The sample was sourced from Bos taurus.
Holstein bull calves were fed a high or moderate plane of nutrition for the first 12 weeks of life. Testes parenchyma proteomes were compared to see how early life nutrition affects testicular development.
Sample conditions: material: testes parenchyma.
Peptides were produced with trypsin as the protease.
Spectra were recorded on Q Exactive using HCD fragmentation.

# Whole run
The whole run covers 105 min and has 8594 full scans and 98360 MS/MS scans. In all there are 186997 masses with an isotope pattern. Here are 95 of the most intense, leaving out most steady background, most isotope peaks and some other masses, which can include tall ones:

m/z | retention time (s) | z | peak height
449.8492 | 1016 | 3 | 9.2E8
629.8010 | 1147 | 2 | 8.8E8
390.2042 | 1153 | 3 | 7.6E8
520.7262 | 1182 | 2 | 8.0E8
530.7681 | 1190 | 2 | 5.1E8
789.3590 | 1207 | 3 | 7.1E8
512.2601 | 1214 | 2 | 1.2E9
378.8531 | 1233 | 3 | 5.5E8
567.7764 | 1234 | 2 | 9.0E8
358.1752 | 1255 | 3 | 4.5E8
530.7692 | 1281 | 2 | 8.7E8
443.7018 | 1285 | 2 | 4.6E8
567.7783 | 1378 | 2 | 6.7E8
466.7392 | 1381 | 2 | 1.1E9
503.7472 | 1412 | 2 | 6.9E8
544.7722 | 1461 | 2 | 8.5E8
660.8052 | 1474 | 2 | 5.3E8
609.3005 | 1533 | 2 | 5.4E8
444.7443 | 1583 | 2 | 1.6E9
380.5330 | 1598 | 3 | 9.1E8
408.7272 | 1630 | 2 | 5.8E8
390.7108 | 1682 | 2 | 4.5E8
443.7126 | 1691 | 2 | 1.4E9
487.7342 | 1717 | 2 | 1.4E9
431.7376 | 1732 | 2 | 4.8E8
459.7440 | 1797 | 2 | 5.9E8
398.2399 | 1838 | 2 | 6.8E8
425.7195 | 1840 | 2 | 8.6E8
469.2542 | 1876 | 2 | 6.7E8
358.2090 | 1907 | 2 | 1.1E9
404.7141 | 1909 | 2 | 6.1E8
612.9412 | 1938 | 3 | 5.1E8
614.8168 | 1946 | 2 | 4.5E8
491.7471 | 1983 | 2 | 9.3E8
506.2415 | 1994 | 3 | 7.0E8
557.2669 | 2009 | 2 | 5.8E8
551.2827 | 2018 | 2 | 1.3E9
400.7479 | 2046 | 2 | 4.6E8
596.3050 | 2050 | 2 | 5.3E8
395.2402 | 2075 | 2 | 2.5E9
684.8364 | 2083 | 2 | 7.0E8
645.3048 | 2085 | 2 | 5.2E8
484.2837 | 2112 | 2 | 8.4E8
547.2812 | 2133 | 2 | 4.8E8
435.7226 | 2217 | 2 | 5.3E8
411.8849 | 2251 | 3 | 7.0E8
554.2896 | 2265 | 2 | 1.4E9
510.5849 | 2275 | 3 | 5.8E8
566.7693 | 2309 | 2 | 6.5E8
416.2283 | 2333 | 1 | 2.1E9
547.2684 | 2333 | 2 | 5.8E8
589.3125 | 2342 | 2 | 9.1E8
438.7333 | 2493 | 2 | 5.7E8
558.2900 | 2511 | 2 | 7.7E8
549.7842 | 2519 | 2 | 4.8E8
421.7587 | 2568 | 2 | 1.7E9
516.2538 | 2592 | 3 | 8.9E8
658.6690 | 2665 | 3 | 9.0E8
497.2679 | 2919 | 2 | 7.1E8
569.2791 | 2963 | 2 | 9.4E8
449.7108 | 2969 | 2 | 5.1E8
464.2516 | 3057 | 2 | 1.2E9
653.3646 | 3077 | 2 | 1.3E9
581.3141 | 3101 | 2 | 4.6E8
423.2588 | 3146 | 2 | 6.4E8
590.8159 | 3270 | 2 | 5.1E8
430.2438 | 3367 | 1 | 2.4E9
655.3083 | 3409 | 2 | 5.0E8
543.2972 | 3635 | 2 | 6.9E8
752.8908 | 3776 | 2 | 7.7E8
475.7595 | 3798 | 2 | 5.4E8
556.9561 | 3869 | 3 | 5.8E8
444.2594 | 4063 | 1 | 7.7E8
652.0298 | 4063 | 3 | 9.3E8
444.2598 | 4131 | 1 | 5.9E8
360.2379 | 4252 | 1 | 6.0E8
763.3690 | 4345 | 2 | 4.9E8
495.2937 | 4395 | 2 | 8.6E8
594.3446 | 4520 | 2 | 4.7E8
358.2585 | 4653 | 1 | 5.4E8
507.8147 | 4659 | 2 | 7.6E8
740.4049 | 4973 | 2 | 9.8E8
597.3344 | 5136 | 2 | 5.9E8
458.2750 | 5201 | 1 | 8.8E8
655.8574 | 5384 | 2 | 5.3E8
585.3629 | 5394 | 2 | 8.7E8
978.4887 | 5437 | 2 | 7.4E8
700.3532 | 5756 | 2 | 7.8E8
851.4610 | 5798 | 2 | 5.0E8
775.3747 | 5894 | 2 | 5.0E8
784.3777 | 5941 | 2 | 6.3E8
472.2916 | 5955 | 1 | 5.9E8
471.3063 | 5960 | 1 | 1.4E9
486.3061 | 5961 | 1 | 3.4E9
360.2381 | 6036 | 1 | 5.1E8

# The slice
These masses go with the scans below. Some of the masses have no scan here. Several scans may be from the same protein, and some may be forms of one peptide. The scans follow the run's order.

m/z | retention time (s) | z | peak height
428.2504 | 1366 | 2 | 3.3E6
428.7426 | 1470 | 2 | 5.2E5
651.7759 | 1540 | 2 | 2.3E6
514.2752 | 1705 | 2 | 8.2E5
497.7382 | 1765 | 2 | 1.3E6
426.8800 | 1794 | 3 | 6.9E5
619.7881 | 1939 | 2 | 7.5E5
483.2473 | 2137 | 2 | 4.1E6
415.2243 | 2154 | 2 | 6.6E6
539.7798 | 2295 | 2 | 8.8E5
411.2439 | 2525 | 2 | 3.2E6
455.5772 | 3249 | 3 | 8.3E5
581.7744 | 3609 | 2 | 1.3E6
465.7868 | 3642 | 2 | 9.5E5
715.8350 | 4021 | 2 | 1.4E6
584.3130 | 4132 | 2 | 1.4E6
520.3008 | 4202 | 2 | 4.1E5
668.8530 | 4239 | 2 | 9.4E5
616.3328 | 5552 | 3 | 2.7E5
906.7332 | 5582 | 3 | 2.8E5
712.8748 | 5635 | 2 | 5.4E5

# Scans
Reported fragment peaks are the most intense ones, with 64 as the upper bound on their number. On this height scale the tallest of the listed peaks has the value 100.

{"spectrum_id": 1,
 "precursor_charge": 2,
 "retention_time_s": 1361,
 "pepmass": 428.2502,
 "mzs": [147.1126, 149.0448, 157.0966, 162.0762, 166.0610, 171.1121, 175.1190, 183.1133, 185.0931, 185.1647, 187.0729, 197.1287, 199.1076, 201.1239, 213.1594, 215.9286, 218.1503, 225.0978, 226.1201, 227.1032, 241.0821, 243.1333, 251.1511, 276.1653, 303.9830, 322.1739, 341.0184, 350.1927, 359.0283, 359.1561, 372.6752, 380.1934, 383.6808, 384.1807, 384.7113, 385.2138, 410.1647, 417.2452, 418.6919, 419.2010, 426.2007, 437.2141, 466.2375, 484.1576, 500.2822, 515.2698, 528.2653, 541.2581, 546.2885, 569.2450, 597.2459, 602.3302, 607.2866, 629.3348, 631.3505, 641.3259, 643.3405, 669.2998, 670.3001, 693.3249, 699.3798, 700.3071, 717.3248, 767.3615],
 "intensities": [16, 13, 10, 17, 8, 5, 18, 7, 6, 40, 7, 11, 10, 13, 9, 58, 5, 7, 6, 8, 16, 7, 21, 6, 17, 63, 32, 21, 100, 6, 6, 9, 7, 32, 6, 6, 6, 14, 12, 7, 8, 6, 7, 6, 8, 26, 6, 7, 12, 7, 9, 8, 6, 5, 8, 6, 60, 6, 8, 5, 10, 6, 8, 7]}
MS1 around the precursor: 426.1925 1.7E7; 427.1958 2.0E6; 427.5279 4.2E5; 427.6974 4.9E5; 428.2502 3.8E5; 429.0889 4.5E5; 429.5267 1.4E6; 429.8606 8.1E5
Top hit: VLPEAQAK
Conf.: 0.98
Fragment annotation: 322.17 -> y6++, 643.34 -> y6+, 185.16 -> a2+, 147.11 -> y1+, 417.25 -> y4+, 201.12 -> y2-NH3+, 546.29 -> y5+, 213.16 -> b2+, 426.20 -> int PEAQ, 218.15 -> y2+

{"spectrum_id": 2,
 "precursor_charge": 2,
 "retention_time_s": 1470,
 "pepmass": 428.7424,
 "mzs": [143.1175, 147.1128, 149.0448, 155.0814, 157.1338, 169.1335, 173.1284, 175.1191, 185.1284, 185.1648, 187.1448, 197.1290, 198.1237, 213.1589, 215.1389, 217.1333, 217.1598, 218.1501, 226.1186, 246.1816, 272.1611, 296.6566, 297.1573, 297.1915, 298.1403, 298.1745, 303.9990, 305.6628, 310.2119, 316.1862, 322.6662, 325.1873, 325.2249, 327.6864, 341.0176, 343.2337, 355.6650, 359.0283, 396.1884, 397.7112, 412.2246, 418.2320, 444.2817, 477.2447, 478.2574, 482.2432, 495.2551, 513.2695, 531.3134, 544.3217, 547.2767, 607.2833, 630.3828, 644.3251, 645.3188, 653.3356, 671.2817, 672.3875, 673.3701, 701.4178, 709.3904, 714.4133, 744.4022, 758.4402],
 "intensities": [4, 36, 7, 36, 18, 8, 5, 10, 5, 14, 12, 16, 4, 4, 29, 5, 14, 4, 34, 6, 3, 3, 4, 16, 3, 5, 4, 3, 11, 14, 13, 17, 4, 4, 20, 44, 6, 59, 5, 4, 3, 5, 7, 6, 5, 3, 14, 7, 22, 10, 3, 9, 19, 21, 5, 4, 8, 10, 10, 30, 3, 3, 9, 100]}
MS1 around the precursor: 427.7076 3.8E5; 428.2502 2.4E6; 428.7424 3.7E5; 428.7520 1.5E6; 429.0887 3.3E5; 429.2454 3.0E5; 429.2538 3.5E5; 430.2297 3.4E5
Compared with scan 1, this peptide measures about 0.98 Da heavier. The peaks in common include scan 1's b2+, y1+ and y2+. Moved by the same mass, divided by the ion's charge: that scan's y4+ to 418.23, y5+ to 547.28, y6+ to 644.33, y6++ to 322.67.
Top hit: VLPEAQ(deam)AK
Conf.: 0.60
Fragment annotation: 147.11 -> y1+, 644.33 -> y6+, 185.16 -> a2+, 322.67 -> y6++, 310.21 -> b3+, 418.23 -> y4+, 213.16 -> b2+, 218.15 -> y2+, 547.28 -> y5+

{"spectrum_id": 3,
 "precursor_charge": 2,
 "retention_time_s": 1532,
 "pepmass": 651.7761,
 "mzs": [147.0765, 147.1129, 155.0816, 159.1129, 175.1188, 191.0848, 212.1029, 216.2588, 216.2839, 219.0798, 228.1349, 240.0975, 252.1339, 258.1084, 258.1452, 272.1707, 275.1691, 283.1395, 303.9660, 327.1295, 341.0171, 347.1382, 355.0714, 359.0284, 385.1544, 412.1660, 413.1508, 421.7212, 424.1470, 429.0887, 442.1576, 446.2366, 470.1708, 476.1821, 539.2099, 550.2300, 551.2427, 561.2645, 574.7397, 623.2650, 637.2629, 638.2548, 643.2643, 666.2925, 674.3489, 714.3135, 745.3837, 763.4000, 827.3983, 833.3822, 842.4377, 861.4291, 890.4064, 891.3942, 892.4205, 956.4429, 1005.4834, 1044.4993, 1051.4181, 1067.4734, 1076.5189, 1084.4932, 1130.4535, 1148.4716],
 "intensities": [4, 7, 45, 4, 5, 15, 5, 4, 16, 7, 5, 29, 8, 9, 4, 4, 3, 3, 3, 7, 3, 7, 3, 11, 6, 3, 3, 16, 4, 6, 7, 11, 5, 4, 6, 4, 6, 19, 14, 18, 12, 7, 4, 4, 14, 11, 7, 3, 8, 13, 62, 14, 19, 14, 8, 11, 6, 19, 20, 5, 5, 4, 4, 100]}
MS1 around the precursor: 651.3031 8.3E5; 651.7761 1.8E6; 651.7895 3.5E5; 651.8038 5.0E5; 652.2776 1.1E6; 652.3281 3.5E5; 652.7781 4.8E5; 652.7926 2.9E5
Top hit: no peptide assigned

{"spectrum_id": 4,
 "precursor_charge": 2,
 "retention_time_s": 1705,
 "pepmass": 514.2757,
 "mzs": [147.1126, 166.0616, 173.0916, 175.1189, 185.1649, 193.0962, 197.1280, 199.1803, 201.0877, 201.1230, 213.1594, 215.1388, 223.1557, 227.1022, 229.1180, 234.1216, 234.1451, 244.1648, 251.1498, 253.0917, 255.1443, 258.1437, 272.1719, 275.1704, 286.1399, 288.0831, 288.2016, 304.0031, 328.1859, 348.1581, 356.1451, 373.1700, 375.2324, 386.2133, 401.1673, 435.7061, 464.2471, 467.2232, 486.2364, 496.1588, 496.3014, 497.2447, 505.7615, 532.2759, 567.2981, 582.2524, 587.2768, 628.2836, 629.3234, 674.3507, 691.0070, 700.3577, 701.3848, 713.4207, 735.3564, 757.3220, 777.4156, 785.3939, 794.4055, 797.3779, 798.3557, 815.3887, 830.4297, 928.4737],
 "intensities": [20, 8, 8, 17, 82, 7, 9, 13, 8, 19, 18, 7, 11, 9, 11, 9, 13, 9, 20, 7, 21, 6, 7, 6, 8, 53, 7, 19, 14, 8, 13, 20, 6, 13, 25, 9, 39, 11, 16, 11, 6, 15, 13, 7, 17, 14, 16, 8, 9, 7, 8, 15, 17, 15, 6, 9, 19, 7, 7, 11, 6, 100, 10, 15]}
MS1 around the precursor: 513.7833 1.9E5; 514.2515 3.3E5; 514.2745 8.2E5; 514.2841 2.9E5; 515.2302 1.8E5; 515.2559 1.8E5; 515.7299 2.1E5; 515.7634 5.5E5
Top hit: VIDLTHDSK
Conf.: 0.99
Fragment annotation: 815.39 -> y7+, 185.16 -> a2+, 147.11 -> y1+, 213.16 -> b2+, 587.28 -> y5+, 700.36 -> y6+, 928.47 -> y8+, 328.19 -> b3+, 234.15 -> y2+, 505.76 -> precursor-NH3++, 467.22 -> int DLTH, 797.38 -> y7-H2O+, 794.41 -> b7+, 798.36 -> y7-NH3+

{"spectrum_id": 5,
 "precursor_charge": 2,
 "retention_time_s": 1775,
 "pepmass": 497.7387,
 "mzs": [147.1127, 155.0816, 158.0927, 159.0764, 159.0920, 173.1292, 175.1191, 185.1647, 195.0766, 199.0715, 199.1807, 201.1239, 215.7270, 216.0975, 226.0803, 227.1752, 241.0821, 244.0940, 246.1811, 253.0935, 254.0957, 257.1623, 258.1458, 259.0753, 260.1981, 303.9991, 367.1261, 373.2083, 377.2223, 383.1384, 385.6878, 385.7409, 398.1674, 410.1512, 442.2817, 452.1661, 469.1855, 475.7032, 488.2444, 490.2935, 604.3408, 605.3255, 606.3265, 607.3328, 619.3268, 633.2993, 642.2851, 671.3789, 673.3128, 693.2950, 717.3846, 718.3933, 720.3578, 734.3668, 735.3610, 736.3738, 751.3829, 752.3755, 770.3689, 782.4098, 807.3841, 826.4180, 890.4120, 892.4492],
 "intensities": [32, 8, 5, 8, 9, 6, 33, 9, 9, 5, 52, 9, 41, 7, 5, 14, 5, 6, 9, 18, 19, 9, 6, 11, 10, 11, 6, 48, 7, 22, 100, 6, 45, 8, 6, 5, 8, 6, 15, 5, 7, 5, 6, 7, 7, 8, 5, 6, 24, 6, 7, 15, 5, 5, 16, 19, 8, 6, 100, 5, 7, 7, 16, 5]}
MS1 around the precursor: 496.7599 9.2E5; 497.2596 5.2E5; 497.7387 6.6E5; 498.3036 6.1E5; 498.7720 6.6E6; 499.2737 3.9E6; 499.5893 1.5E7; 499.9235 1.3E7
Top hit: NEM(ox)NIMVK
Conf.: 0.90
Fragment annotation: 147.11 -> y1+, 246.18 -> y2+, 751.38 -> y6+, 377.22 -> y3+, 216.10 -> a2+, 244.09 -> b2+, 226.08 -> b2-H2O+

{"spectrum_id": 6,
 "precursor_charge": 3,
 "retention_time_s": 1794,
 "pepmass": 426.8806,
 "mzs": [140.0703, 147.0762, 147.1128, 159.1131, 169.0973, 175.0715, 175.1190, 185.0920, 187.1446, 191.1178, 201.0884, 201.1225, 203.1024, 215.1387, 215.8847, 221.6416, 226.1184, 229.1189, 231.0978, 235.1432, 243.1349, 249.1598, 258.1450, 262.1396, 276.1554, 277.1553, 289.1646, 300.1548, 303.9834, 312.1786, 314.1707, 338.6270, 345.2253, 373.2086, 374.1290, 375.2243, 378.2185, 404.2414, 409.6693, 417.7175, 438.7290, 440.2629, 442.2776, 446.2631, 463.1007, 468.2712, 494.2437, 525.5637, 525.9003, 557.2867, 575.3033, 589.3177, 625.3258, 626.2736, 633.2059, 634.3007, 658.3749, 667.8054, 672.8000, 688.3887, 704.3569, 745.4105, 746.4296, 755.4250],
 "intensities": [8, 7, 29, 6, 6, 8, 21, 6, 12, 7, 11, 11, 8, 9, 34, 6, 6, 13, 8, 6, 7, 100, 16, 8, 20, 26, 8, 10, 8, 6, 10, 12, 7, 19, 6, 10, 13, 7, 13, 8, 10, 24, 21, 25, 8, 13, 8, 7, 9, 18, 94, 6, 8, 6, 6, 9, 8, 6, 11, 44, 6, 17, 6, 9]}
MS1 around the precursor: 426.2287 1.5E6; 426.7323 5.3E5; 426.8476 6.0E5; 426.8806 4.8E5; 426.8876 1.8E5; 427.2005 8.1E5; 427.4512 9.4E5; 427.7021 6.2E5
Top hit: SSVEMPAHPAPR
Conf.: 0.90
Fragment annotation: 440.26 -> y4+, 175.12 -> y1+, 373.21 -> y7++, 745.41 -> y7+, 438.73 -> y8++, 289.16 -> y5++, 494.24 -> y9-H2O++, 175.07 -> b2+, 147.08 -> a2+

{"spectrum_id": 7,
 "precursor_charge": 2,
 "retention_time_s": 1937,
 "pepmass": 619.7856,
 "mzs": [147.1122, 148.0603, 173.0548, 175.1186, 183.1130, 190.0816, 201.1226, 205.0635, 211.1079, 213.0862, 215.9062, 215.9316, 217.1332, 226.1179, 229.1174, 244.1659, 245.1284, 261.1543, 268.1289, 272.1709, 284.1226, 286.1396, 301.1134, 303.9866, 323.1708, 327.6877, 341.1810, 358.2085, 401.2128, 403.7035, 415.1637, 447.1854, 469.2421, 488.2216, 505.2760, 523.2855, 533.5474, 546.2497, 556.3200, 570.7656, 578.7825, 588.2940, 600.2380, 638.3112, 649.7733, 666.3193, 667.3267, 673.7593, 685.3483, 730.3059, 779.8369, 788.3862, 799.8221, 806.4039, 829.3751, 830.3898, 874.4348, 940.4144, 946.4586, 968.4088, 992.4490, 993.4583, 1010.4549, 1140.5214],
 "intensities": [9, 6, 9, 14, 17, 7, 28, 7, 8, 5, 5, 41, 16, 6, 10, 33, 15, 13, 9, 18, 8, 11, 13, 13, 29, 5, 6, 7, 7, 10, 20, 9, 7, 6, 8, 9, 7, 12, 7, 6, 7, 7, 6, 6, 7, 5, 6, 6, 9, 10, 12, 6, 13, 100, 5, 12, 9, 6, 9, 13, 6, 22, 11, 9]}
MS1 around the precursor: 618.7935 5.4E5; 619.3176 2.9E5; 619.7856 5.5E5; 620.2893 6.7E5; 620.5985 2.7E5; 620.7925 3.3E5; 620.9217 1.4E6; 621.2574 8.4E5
Top hit: EVGM(ox)PADYVNK
Conf.: 0.90
Fragment annotation: 806.40 -> y7+, 201.12 -> a2+, 415.16 -> b4-H2O+, 261.15 -> y2+, 546.25 -> int PADYV, 1010.45 -> y9+, 286.14 -> b3+, 403.70 -> y7++, 229.12 -> b2+, 147.11 -> y1+, 447.19 -> int PADY, 946.46 -> y9-CH4SO+, 523.29 -> y4+, 268.13 -> b3-H2O+, 505.28 -> y4-H2O+, 284.12 -> int PAD, 211.11 -> b2-H2O+, 788.39 -> y7-H2O+, 992.45 -> y9-H2O+, 638.31 -> y5+

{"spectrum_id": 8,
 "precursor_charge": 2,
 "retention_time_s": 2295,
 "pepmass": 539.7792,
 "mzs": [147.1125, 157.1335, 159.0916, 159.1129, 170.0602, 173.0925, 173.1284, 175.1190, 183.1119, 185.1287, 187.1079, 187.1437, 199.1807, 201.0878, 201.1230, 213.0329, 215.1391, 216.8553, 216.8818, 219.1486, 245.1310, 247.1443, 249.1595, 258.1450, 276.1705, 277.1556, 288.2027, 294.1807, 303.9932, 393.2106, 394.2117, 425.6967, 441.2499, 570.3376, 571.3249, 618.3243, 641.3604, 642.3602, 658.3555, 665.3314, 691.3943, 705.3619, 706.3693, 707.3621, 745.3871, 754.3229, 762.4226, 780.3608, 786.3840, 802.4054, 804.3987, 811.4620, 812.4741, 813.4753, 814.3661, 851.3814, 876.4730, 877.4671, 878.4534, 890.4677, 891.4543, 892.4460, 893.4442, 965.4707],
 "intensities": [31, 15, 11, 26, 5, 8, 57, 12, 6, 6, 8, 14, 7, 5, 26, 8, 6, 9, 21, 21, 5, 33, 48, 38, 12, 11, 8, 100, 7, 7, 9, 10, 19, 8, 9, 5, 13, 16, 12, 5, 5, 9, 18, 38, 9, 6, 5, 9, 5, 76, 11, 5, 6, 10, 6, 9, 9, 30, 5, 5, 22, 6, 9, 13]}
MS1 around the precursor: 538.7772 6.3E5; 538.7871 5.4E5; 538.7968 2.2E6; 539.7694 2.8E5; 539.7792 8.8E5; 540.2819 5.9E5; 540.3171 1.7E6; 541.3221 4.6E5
Top hit: LYGSSGPELR
Conf.: 0.99
Fragment annotation: 802.41 -> y8+, 249.16 -> a2+, 965.47 -> y9+, 658.36 -> y6+, 175.12 -> y1+, 277.16 -> b2+, 571.32 -> y5+, 745.39 -> y7+, 288.20 -> y2+

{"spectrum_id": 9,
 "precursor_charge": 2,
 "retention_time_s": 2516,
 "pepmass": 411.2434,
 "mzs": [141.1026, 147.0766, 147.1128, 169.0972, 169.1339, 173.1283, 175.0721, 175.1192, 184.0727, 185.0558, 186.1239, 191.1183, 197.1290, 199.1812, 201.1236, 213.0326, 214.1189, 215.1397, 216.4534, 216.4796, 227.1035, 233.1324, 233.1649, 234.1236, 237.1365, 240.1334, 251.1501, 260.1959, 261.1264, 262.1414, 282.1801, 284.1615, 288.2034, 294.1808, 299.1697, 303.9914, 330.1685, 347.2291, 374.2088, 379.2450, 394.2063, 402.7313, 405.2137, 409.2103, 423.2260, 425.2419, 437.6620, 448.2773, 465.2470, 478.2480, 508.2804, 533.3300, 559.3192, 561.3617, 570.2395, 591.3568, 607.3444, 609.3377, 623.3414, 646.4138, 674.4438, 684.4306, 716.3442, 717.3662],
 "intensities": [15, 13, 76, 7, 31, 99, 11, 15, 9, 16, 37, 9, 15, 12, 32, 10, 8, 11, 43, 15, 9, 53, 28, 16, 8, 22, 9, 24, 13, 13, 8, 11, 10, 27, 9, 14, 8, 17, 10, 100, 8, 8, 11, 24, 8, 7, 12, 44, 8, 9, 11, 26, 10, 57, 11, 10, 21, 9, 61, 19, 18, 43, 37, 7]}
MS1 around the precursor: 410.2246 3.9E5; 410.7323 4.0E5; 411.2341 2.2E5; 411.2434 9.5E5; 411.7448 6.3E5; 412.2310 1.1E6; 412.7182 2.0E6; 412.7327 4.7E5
Top hit: M(ox)LITSIK
Conf.: 0.99
Fragment annotation: 379.25 -> precursor-CH4SO++, 147.11 -> y1+, 561.36 -> y5+, 233.13 -> a2+, 448.28 -> y4+, 260.20 -> y2+, 674.44 -> y6+, 347.23 -> y3+, 197.13 -> b2-CH4SO+, 261.13 -> b2+, 374.21 -> b3+, 402.73 -> precursor-NH3++

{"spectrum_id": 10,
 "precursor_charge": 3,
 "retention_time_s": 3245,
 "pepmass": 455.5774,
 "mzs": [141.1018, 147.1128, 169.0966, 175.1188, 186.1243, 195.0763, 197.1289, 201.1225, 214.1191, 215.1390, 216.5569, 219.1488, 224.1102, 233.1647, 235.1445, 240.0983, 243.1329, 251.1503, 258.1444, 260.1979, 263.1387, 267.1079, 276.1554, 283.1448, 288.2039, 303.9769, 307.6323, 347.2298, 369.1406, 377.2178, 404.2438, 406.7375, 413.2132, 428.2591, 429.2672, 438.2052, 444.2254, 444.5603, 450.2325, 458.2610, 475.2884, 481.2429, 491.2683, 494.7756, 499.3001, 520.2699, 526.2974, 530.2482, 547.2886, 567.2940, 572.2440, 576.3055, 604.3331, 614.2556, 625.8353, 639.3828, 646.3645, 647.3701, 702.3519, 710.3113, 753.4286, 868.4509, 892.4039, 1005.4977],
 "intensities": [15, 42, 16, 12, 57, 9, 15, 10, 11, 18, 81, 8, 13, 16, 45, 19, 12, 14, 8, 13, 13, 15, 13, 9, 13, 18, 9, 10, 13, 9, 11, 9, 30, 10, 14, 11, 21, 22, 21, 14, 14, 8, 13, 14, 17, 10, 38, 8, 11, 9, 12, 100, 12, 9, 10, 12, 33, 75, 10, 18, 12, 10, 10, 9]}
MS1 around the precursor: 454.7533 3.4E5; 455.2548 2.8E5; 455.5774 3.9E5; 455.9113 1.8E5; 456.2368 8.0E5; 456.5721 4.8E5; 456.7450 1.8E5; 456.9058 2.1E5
Top hit: NVYRDLEQSIK
Conf.: 0.98
Fragment annotation: 576.31 -> y9++, 186.12 -> a2+, 147.11 -> y1+, 458.26 -> y4-NH3+, 494.78 -> y8++, 475.29 -> y4+, 260.20 -> y2+, 604.33 -> y5+, 214.12 -> b2+, 347.23 -> y3+, 625.84 -> y10++, 258.14 -> b4-H2O++
Likely co-fragmented peptide: VYFAGVPR (2+, m/z 454.75): 175.12 -> y1+, 263.14 -> b2+, 428.26 -> y4+, 481.24 -> b4+, 499.30 -> y5+, 646.36 -> y6+

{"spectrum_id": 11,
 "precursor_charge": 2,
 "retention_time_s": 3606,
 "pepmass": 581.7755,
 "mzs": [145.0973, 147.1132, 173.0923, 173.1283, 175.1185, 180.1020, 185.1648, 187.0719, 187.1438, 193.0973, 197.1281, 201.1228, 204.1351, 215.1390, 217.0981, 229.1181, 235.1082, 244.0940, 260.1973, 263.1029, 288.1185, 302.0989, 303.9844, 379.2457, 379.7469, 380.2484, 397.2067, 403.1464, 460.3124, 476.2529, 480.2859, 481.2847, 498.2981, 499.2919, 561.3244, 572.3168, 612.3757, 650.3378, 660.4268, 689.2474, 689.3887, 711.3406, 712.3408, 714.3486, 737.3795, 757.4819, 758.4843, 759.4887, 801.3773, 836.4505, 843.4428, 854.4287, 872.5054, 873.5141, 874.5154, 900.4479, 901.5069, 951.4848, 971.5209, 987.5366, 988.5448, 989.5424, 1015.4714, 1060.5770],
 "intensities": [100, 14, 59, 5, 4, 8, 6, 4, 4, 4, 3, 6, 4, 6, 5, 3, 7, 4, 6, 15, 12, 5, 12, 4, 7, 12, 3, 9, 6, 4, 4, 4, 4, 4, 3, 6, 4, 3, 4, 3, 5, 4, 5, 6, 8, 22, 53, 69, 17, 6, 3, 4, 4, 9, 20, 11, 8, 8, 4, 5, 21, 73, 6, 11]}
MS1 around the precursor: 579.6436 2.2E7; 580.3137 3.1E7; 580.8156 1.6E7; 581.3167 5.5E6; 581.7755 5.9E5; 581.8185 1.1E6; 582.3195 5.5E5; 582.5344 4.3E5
Top hit: FDVSSM(ox)SVFK
Conf.: 0.90
Fragment annotation: 801.38 -> y7+, 263.10 -> b2+, 147.11 -> y1+, 900.45 -> y8+, 737.38 -> y7-CH4SO+, 235.11 -> a2+, 836.45 -> y8-CH4SO+, 714.35 -> y6+, 1015.47 -> y9+, 480.29 -> y4+

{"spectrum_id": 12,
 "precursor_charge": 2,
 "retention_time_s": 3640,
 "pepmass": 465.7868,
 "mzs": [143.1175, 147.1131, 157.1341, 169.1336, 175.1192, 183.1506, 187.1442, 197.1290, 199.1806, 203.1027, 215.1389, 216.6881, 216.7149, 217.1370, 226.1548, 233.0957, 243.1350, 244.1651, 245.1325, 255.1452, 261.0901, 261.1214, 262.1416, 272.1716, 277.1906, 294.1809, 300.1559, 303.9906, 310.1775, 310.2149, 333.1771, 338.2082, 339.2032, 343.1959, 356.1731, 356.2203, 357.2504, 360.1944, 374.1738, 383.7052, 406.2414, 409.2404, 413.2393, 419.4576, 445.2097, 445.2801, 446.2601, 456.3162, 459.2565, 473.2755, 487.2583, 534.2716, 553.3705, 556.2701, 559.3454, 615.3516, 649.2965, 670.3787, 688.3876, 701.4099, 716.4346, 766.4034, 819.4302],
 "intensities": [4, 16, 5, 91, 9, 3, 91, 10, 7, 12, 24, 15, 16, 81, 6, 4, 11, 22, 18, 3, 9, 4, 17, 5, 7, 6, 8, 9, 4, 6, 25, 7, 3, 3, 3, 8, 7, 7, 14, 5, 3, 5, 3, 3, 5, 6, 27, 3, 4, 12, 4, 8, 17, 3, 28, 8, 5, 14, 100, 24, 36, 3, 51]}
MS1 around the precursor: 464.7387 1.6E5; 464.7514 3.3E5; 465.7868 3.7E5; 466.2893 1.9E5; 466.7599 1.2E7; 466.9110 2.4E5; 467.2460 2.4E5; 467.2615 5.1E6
Top hit: TIYPVLPK
Conf.: 0.99
Fragment annotation: 187.14 -> a2+, 716.43 -> y6+, 215.14 -> b2+, 244.17 -> y2+, 553.37 -> y5+, 147.11 -> y1+, 473.28 -> int IYPV, 197.13 -> b2-H2O+, 360.19 -> b3-H2O+, 277.19 -> y5++, 357.25 -> y3+, 310.21 -> int PVL, 226.15 -> y2-H2O+, 456.32 -> y4+
Likely co-fragmented peptide: LMEILADK (2+, m/z 466.76): 245.13 -> b2+, 262.14 -> y2+, 333.18 -> y3+, 374.17 -> b3+, 446.26 -> y4+, 487.26 -> b4+, 559.35 -> y5+, 688.39 -> y6+, 819.43 -> y7+

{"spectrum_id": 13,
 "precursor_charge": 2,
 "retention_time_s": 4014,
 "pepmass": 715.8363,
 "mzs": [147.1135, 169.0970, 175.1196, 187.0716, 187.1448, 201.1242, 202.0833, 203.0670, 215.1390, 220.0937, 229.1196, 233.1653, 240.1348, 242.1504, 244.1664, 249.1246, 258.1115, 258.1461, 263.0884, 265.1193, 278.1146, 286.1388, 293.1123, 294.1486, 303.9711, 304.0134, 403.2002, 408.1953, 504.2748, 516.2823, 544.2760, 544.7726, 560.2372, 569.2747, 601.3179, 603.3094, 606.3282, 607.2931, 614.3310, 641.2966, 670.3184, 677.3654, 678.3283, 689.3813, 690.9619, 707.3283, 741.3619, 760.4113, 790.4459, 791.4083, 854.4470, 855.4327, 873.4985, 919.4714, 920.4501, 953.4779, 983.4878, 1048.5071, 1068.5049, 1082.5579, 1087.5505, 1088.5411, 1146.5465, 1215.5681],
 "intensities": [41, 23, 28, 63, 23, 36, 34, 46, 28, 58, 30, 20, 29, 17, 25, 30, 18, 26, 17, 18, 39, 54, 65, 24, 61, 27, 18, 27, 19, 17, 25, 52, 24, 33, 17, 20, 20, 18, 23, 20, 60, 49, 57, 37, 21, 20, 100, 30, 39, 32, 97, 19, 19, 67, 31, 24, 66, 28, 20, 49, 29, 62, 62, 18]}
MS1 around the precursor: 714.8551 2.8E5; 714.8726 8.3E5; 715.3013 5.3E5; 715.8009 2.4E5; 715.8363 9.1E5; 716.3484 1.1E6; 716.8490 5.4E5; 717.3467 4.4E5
Top hit: LFM(ox)AQALQEYNS
Conf.: 0.99
Fragment annotation: 919.47 -> b8+, 220.09 -> y2+, 678.33 -> b6+, 203.07 -> y2-NH3+, 202.08 -> y2-H2O+, 791.41 -> b7+, 1048.51 -> b9+, 408.20 -> b3+, 614.33 -> b6-CH4SO+, 707.33 -> precursor-NH3++, 233.17 -> a2+, 607.29 -> b5+

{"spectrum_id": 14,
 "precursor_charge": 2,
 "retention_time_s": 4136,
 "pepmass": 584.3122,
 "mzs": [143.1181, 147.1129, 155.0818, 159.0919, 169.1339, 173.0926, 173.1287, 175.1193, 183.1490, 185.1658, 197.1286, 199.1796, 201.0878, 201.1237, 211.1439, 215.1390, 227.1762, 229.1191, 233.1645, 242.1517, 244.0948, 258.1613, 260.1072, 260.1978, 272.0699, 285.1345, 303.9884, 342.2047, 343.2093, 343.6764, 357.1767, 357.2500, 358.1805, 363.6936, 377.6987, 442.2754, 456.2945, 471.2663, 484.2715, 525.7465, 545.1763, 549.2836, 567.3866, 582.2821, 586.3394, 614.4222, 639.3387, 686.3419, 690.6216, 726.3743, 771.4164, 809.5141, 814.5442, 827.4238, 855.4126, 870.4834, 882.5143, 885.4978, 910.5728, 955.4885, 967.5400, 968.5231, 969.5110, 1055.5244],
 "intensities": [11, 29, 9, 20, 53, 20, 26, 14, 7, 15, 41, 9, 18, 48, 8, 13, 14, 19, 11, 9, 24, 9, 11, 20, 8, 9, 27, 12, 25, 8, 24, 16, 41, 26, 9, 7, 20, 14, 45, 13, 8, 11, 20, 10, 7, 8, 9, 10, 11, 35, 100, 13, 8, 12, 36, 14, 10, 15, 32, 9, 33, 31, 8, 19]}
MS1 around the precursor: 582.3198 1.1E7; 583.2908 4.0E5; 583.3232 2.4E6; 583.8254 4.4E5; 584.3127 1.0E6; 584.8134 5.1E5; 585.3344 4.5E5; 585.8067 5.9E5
Top hit: AEPVWELPAR
Conf.: 0.99
Fragment annotation: 771.42 -> y6+, 484.27 -> y8++, 967.54 -> y8+, 343.21 -> y3+, 173.09 -> a2+, 159.09 -> imm(W), 456.29 -> y4+, 201.09 -> b2+, 175.12 -> y1+, 870.48 -> y7+, 377.70 -> y6-NH3++

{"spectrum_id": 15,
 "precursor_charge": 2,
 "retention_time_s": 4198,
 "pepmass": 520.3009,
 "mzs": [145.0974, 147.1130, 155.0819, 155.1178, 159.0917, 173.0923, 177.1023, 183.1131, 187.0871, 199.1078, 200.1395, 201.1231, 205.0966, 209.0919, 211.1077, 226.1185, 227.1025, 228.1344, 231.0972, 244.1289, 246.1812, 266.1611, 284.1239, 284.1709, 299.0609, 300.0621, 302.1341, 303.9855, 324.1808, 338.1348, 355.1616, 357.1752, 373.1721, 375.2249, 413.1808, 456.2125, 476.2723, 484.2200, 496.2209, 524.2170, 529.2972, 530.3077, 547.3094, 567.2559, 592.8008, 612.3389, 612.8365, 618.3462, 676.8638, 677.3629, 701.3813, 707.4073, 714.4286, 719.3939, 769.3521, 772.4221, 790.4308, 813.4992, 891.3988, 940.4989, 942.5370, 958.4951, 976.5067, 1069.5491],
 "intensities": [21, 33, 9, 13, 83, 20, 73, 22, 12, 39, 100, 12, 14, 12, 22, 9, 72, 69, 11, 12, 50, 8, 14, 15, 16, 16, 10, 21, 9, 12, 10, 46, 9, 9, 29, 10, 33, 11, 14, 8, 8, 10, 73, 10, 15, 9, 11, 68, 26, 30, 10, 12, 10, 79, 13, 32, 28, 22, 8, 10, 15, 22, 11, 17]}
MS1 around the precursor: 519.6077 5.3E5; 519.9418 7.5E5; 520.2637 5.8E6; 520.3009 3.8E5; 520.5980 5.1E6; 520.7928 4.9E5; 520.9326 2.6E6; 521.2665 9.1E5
Top hit: PEVALHFVK
Conf.: 0.99
Fragment annotation: 227.10 -> b2+, 246.18 -> y2+, 199.11 -> a2+, 147.11 -> y1+, 813.50 -> y7+, 942.54 -> y8+, 209.09 -> b2-H2O+, 714.43 -> y6+, 530.31 -> y4+, 324.18 -> b6++

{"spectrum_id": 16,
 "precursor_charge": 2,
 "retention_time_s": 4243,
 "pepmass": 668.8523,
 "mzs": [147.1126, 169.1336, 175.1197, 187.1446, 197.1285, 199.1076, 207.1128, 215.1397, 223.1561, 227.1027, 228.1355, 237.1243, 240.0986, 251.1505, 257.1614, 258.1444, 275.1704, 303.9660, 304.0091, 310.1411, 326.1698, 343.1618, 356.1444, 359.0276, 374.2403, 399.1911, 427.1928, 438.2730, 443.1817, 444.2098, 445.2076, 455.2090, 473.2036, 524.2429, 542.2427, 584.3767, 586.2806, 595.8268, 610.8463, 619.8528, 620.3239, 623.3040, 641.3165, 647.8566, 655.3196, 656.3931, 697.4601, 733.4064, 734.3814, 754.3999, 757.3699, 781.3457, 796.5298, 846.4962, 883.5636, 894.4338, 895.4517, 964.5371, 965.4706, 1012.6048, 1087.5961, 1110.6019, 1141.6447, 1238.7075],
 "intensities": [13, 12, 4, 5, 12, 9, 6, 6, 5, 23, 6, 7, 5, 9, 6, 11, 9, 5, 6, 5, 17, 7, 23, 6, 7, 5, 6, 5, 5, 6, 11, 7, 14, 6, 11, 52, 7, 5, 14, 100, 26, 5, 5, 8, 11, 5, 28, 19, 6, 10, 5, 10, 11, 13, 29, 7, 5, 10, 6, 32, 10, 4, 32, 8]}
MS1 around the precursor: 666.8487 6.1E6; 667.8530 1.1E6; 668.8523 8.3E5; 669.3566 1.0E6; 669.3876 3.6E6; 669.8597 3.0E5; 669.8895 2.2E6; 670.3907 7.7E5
Top hit: EPTYLLGIDTSK
Conf.: 0.90
Fragment annotation: 620.32 -> y6+, 227.10 -> b2+, 733.41 -> y7+, 473.20 -> b4-H2O+, 147.11 -> y1+, 846.50 -> y8+, 199.11 -> a2+, 586.28 -> b5-H2O+, 310.14 -> b3-H2O+, 1110.60 -> y10+
Likely co-fragmented peptide: VPEESVLPLVQK (2+, m/z 669.39): 197.13 -> b2+, 275.17 -> y2+, 326.17 -> b3+, 374.24 -> y3+, 542.24 -> b5+, 584.38 -> y5+, 641.32 -> b6+, 697.46 -> y6+, 754.40 -> b7+, 796.53 -> y7+, 883.56 -> y8+, 964.54 -> b9+, 1012.60 -> y9+, 1141.64 -> y10+

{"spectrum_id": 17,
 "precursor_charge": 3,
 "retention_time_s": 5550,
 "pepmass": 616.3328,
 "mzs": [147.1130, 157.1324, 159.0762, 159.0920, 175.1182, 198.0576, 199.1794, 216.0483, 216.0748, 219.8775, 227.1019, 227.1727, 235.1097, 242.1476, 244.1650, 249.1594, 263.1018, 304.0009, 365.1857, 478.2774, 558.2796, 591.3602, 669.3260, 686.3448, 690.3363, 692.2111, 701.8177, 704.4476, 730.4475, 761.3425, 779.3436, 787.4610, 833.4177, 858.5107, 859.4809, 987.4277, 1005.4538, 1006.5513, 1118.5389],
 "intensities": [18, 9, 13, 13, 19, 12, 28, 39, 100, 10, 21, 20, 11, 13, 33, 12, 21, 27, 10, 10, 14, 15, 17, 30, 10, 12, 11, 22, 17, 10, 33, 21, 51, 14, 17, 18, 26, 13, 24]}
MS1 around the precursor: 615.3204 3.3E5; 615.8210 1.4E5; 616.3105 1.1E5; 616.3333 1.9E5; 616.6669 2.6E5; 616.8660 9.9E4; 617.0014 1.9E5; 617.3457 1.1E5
Top hit: LQHVLIYFFQNEAPK
Conf.: 0.99
Fragment annotation: 833.42 -> y7+, 244.17 -> y2+, 686.34 -> y6+, 704.45 -> b6+, 147.11 -> y1+, 669.33 -> y6-NH3+, 591.36 -> b5+, 558.28 -> y5+, 242.15 -> b2+, 478.28 -> b4+

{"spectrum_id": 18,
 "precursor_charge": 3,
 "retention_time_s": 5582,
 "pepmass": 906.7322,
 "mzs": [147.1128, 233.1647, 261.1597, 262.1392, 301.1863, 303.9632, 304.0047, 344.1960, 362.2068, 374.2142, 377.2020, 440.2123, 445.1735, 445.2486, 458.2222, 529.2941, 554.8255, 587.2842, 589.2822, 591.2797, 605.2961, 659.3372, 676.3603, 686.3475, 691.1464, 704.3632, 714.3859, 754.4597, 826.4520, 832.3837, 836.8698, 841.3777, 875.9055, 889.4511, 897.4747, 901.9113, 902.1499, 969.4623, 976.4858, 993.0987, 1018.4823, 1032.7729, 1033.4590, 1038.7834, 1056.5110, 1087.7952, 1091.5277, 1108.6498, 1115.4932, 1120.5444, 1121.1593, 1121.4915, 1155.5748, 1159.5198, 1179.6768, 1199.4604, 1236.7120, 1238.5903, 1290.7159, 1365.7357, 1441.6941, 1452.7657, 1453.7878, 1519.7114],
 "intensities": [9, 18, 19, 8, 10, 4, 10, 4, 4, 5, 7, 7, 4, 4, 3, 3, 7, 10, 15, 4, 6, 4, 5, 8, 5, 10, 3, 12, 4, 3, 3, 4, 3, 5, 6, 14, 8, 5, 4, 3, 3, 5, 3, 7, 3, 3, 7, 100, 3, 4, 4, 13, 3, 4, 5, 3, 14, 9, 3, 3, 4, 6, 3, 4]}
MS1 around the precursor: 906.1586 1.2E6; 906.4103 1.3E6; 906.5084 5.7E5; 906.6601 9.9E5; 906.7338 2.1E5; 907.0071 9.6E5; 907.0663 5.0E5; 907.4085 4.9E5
Top hit: ANHGPGMSM(ox)NWPQFEEWSVDLNR
Conf.: 0.30
Competing matches: ANHGPGM(ox)SMNWPQFEEWSVDLNR (0.25)
The doubt is over which residue is modified.
Fragment annotation for the leading candidate: 901.91 -> y14-NH3++, 1121.49 -> y18++, 686.35 -> y6-NH3+, 889.45 -> y7+, 1519.71 -> y12+, 1018.48 -> y8+, 1199.46 -> b11+
Likely co-fragmented peptide: LFVSEGAPGSLPVLAAAGR (2+, m/z 906.51): 261.16 -> b2+, 374.21 -> y4+, 445.25 -> y5+, 704.36 -> b7+, 1108.65 -> y12+, 1179.68 -> y13+, 1365.74 -> y15+, 1452.77 -> y16+

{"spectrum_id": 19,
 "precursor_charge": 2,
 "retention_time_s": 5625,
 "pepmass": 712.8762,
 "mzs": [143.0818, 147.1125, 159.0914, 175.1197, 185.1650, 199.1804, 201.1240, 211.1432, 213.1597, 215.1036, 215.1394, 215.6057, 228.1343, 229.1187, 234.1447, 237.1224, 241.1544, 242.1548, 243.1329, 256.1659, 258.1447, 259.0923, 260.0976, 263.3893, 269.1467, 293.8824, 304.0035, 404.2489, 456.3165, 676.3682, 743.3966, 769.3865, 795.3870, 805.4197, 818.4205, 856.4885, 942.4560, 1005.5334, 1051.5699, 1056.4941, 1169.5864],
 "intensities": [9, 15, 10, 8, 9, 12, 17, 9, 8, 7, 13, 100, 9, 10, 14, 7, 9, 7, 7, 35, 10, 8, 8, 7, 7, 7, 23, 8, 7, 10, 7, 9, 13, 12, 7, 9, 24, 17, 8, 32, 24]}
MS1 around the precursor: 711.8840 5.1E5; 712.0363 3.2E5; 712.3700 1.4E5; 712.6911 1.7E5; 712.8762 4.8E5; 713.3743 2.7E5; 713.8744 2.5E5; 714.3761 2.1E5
Top hit: AALLNFDEFAVSK
Conf.: 0.99
Fragment annotation: 256.17 -> b3+, 1056.49 -> y9+, 942.46 -> y8+, 1169.59 -> y10+, 147.11 -> y1+, 234.14 -> y2+, 795.39 -> y7+, 258.14 -> int AVS, 143.08 -> b2+, 404.25 -> y4+

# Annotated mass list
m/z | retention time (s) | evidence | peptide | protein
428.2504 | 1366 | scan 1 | VLPEAQAK | PSME1
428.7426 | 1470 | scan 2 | VLPEAQ(deam)AK (uncertain) | PSME1, if the peptide is right
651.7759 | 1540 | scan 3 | unknown | -
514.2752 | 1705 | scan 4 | VIDLTHDSK | USP28
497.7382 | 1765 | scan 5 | NEM(ox)NIMVK | IMPA1
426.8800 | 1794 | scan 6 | SSVEMPAHPAPR | USP28
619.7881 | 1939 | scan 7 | EVGM(ox)PADYVNK | CUL5
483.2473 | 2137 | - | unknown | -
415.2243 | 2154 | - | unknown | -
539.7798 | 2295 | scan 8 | LYGSSGPELR | FHOD1
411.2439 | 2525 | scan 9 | M(ox)LITSIK | IMPA1
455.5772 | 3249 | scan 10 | NVYRDLEQSIK | PACSIN2
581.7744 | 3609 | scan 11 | FDVSSM(ox)SVFK | NIBAN2
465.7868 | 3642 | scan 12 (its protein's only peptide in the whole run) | TIYPVLPK | SLC5A6 (rests on one peptide)
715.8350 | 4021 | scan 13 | LFM(ox)AQALQEYNS | EIF3H
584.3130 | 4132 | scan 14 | AEPVWELPAR | FHOD1
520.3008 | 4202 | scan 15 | PEVALHFVK | COPA
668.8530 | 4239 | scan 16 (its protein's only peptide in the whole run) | EPTYLLGIDTSK | WDR89 (rests on one peptide)
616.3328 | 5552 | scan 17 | LQHVLIYFFQNEAPK | USP28
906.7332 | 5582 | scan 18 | ANHGPGMSM(ox)NWPQFEEWSVDLNR (only a guess) | PACSIN2, if the peptide is right
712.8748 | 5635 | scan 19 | AALLNFDEFAVSK | FHOD1

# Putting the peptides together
- Scans 4, 6 and 17: 3 peptides of Ubiquitin carboxyl-terminal hydrolase 28 (USP28, A0A3Q1MAA7). These scans cover residues 90-98, 523-534 and 891-905 of its 1143 residues.
- Scans 5 and 9: 2 peptides of Inositol monophosphatase 1 (IMPA1, P20456). These scans cover residues 29-36 and 53-59 of its 277 residues.
- Scans 8, 14 and 19: 3 peptides of Formin homology 2 domain containing 1 (FHOD1, G3MYQ1). These scans cover residues 127-136, 534-543 and 726-738 of its 1173 residues.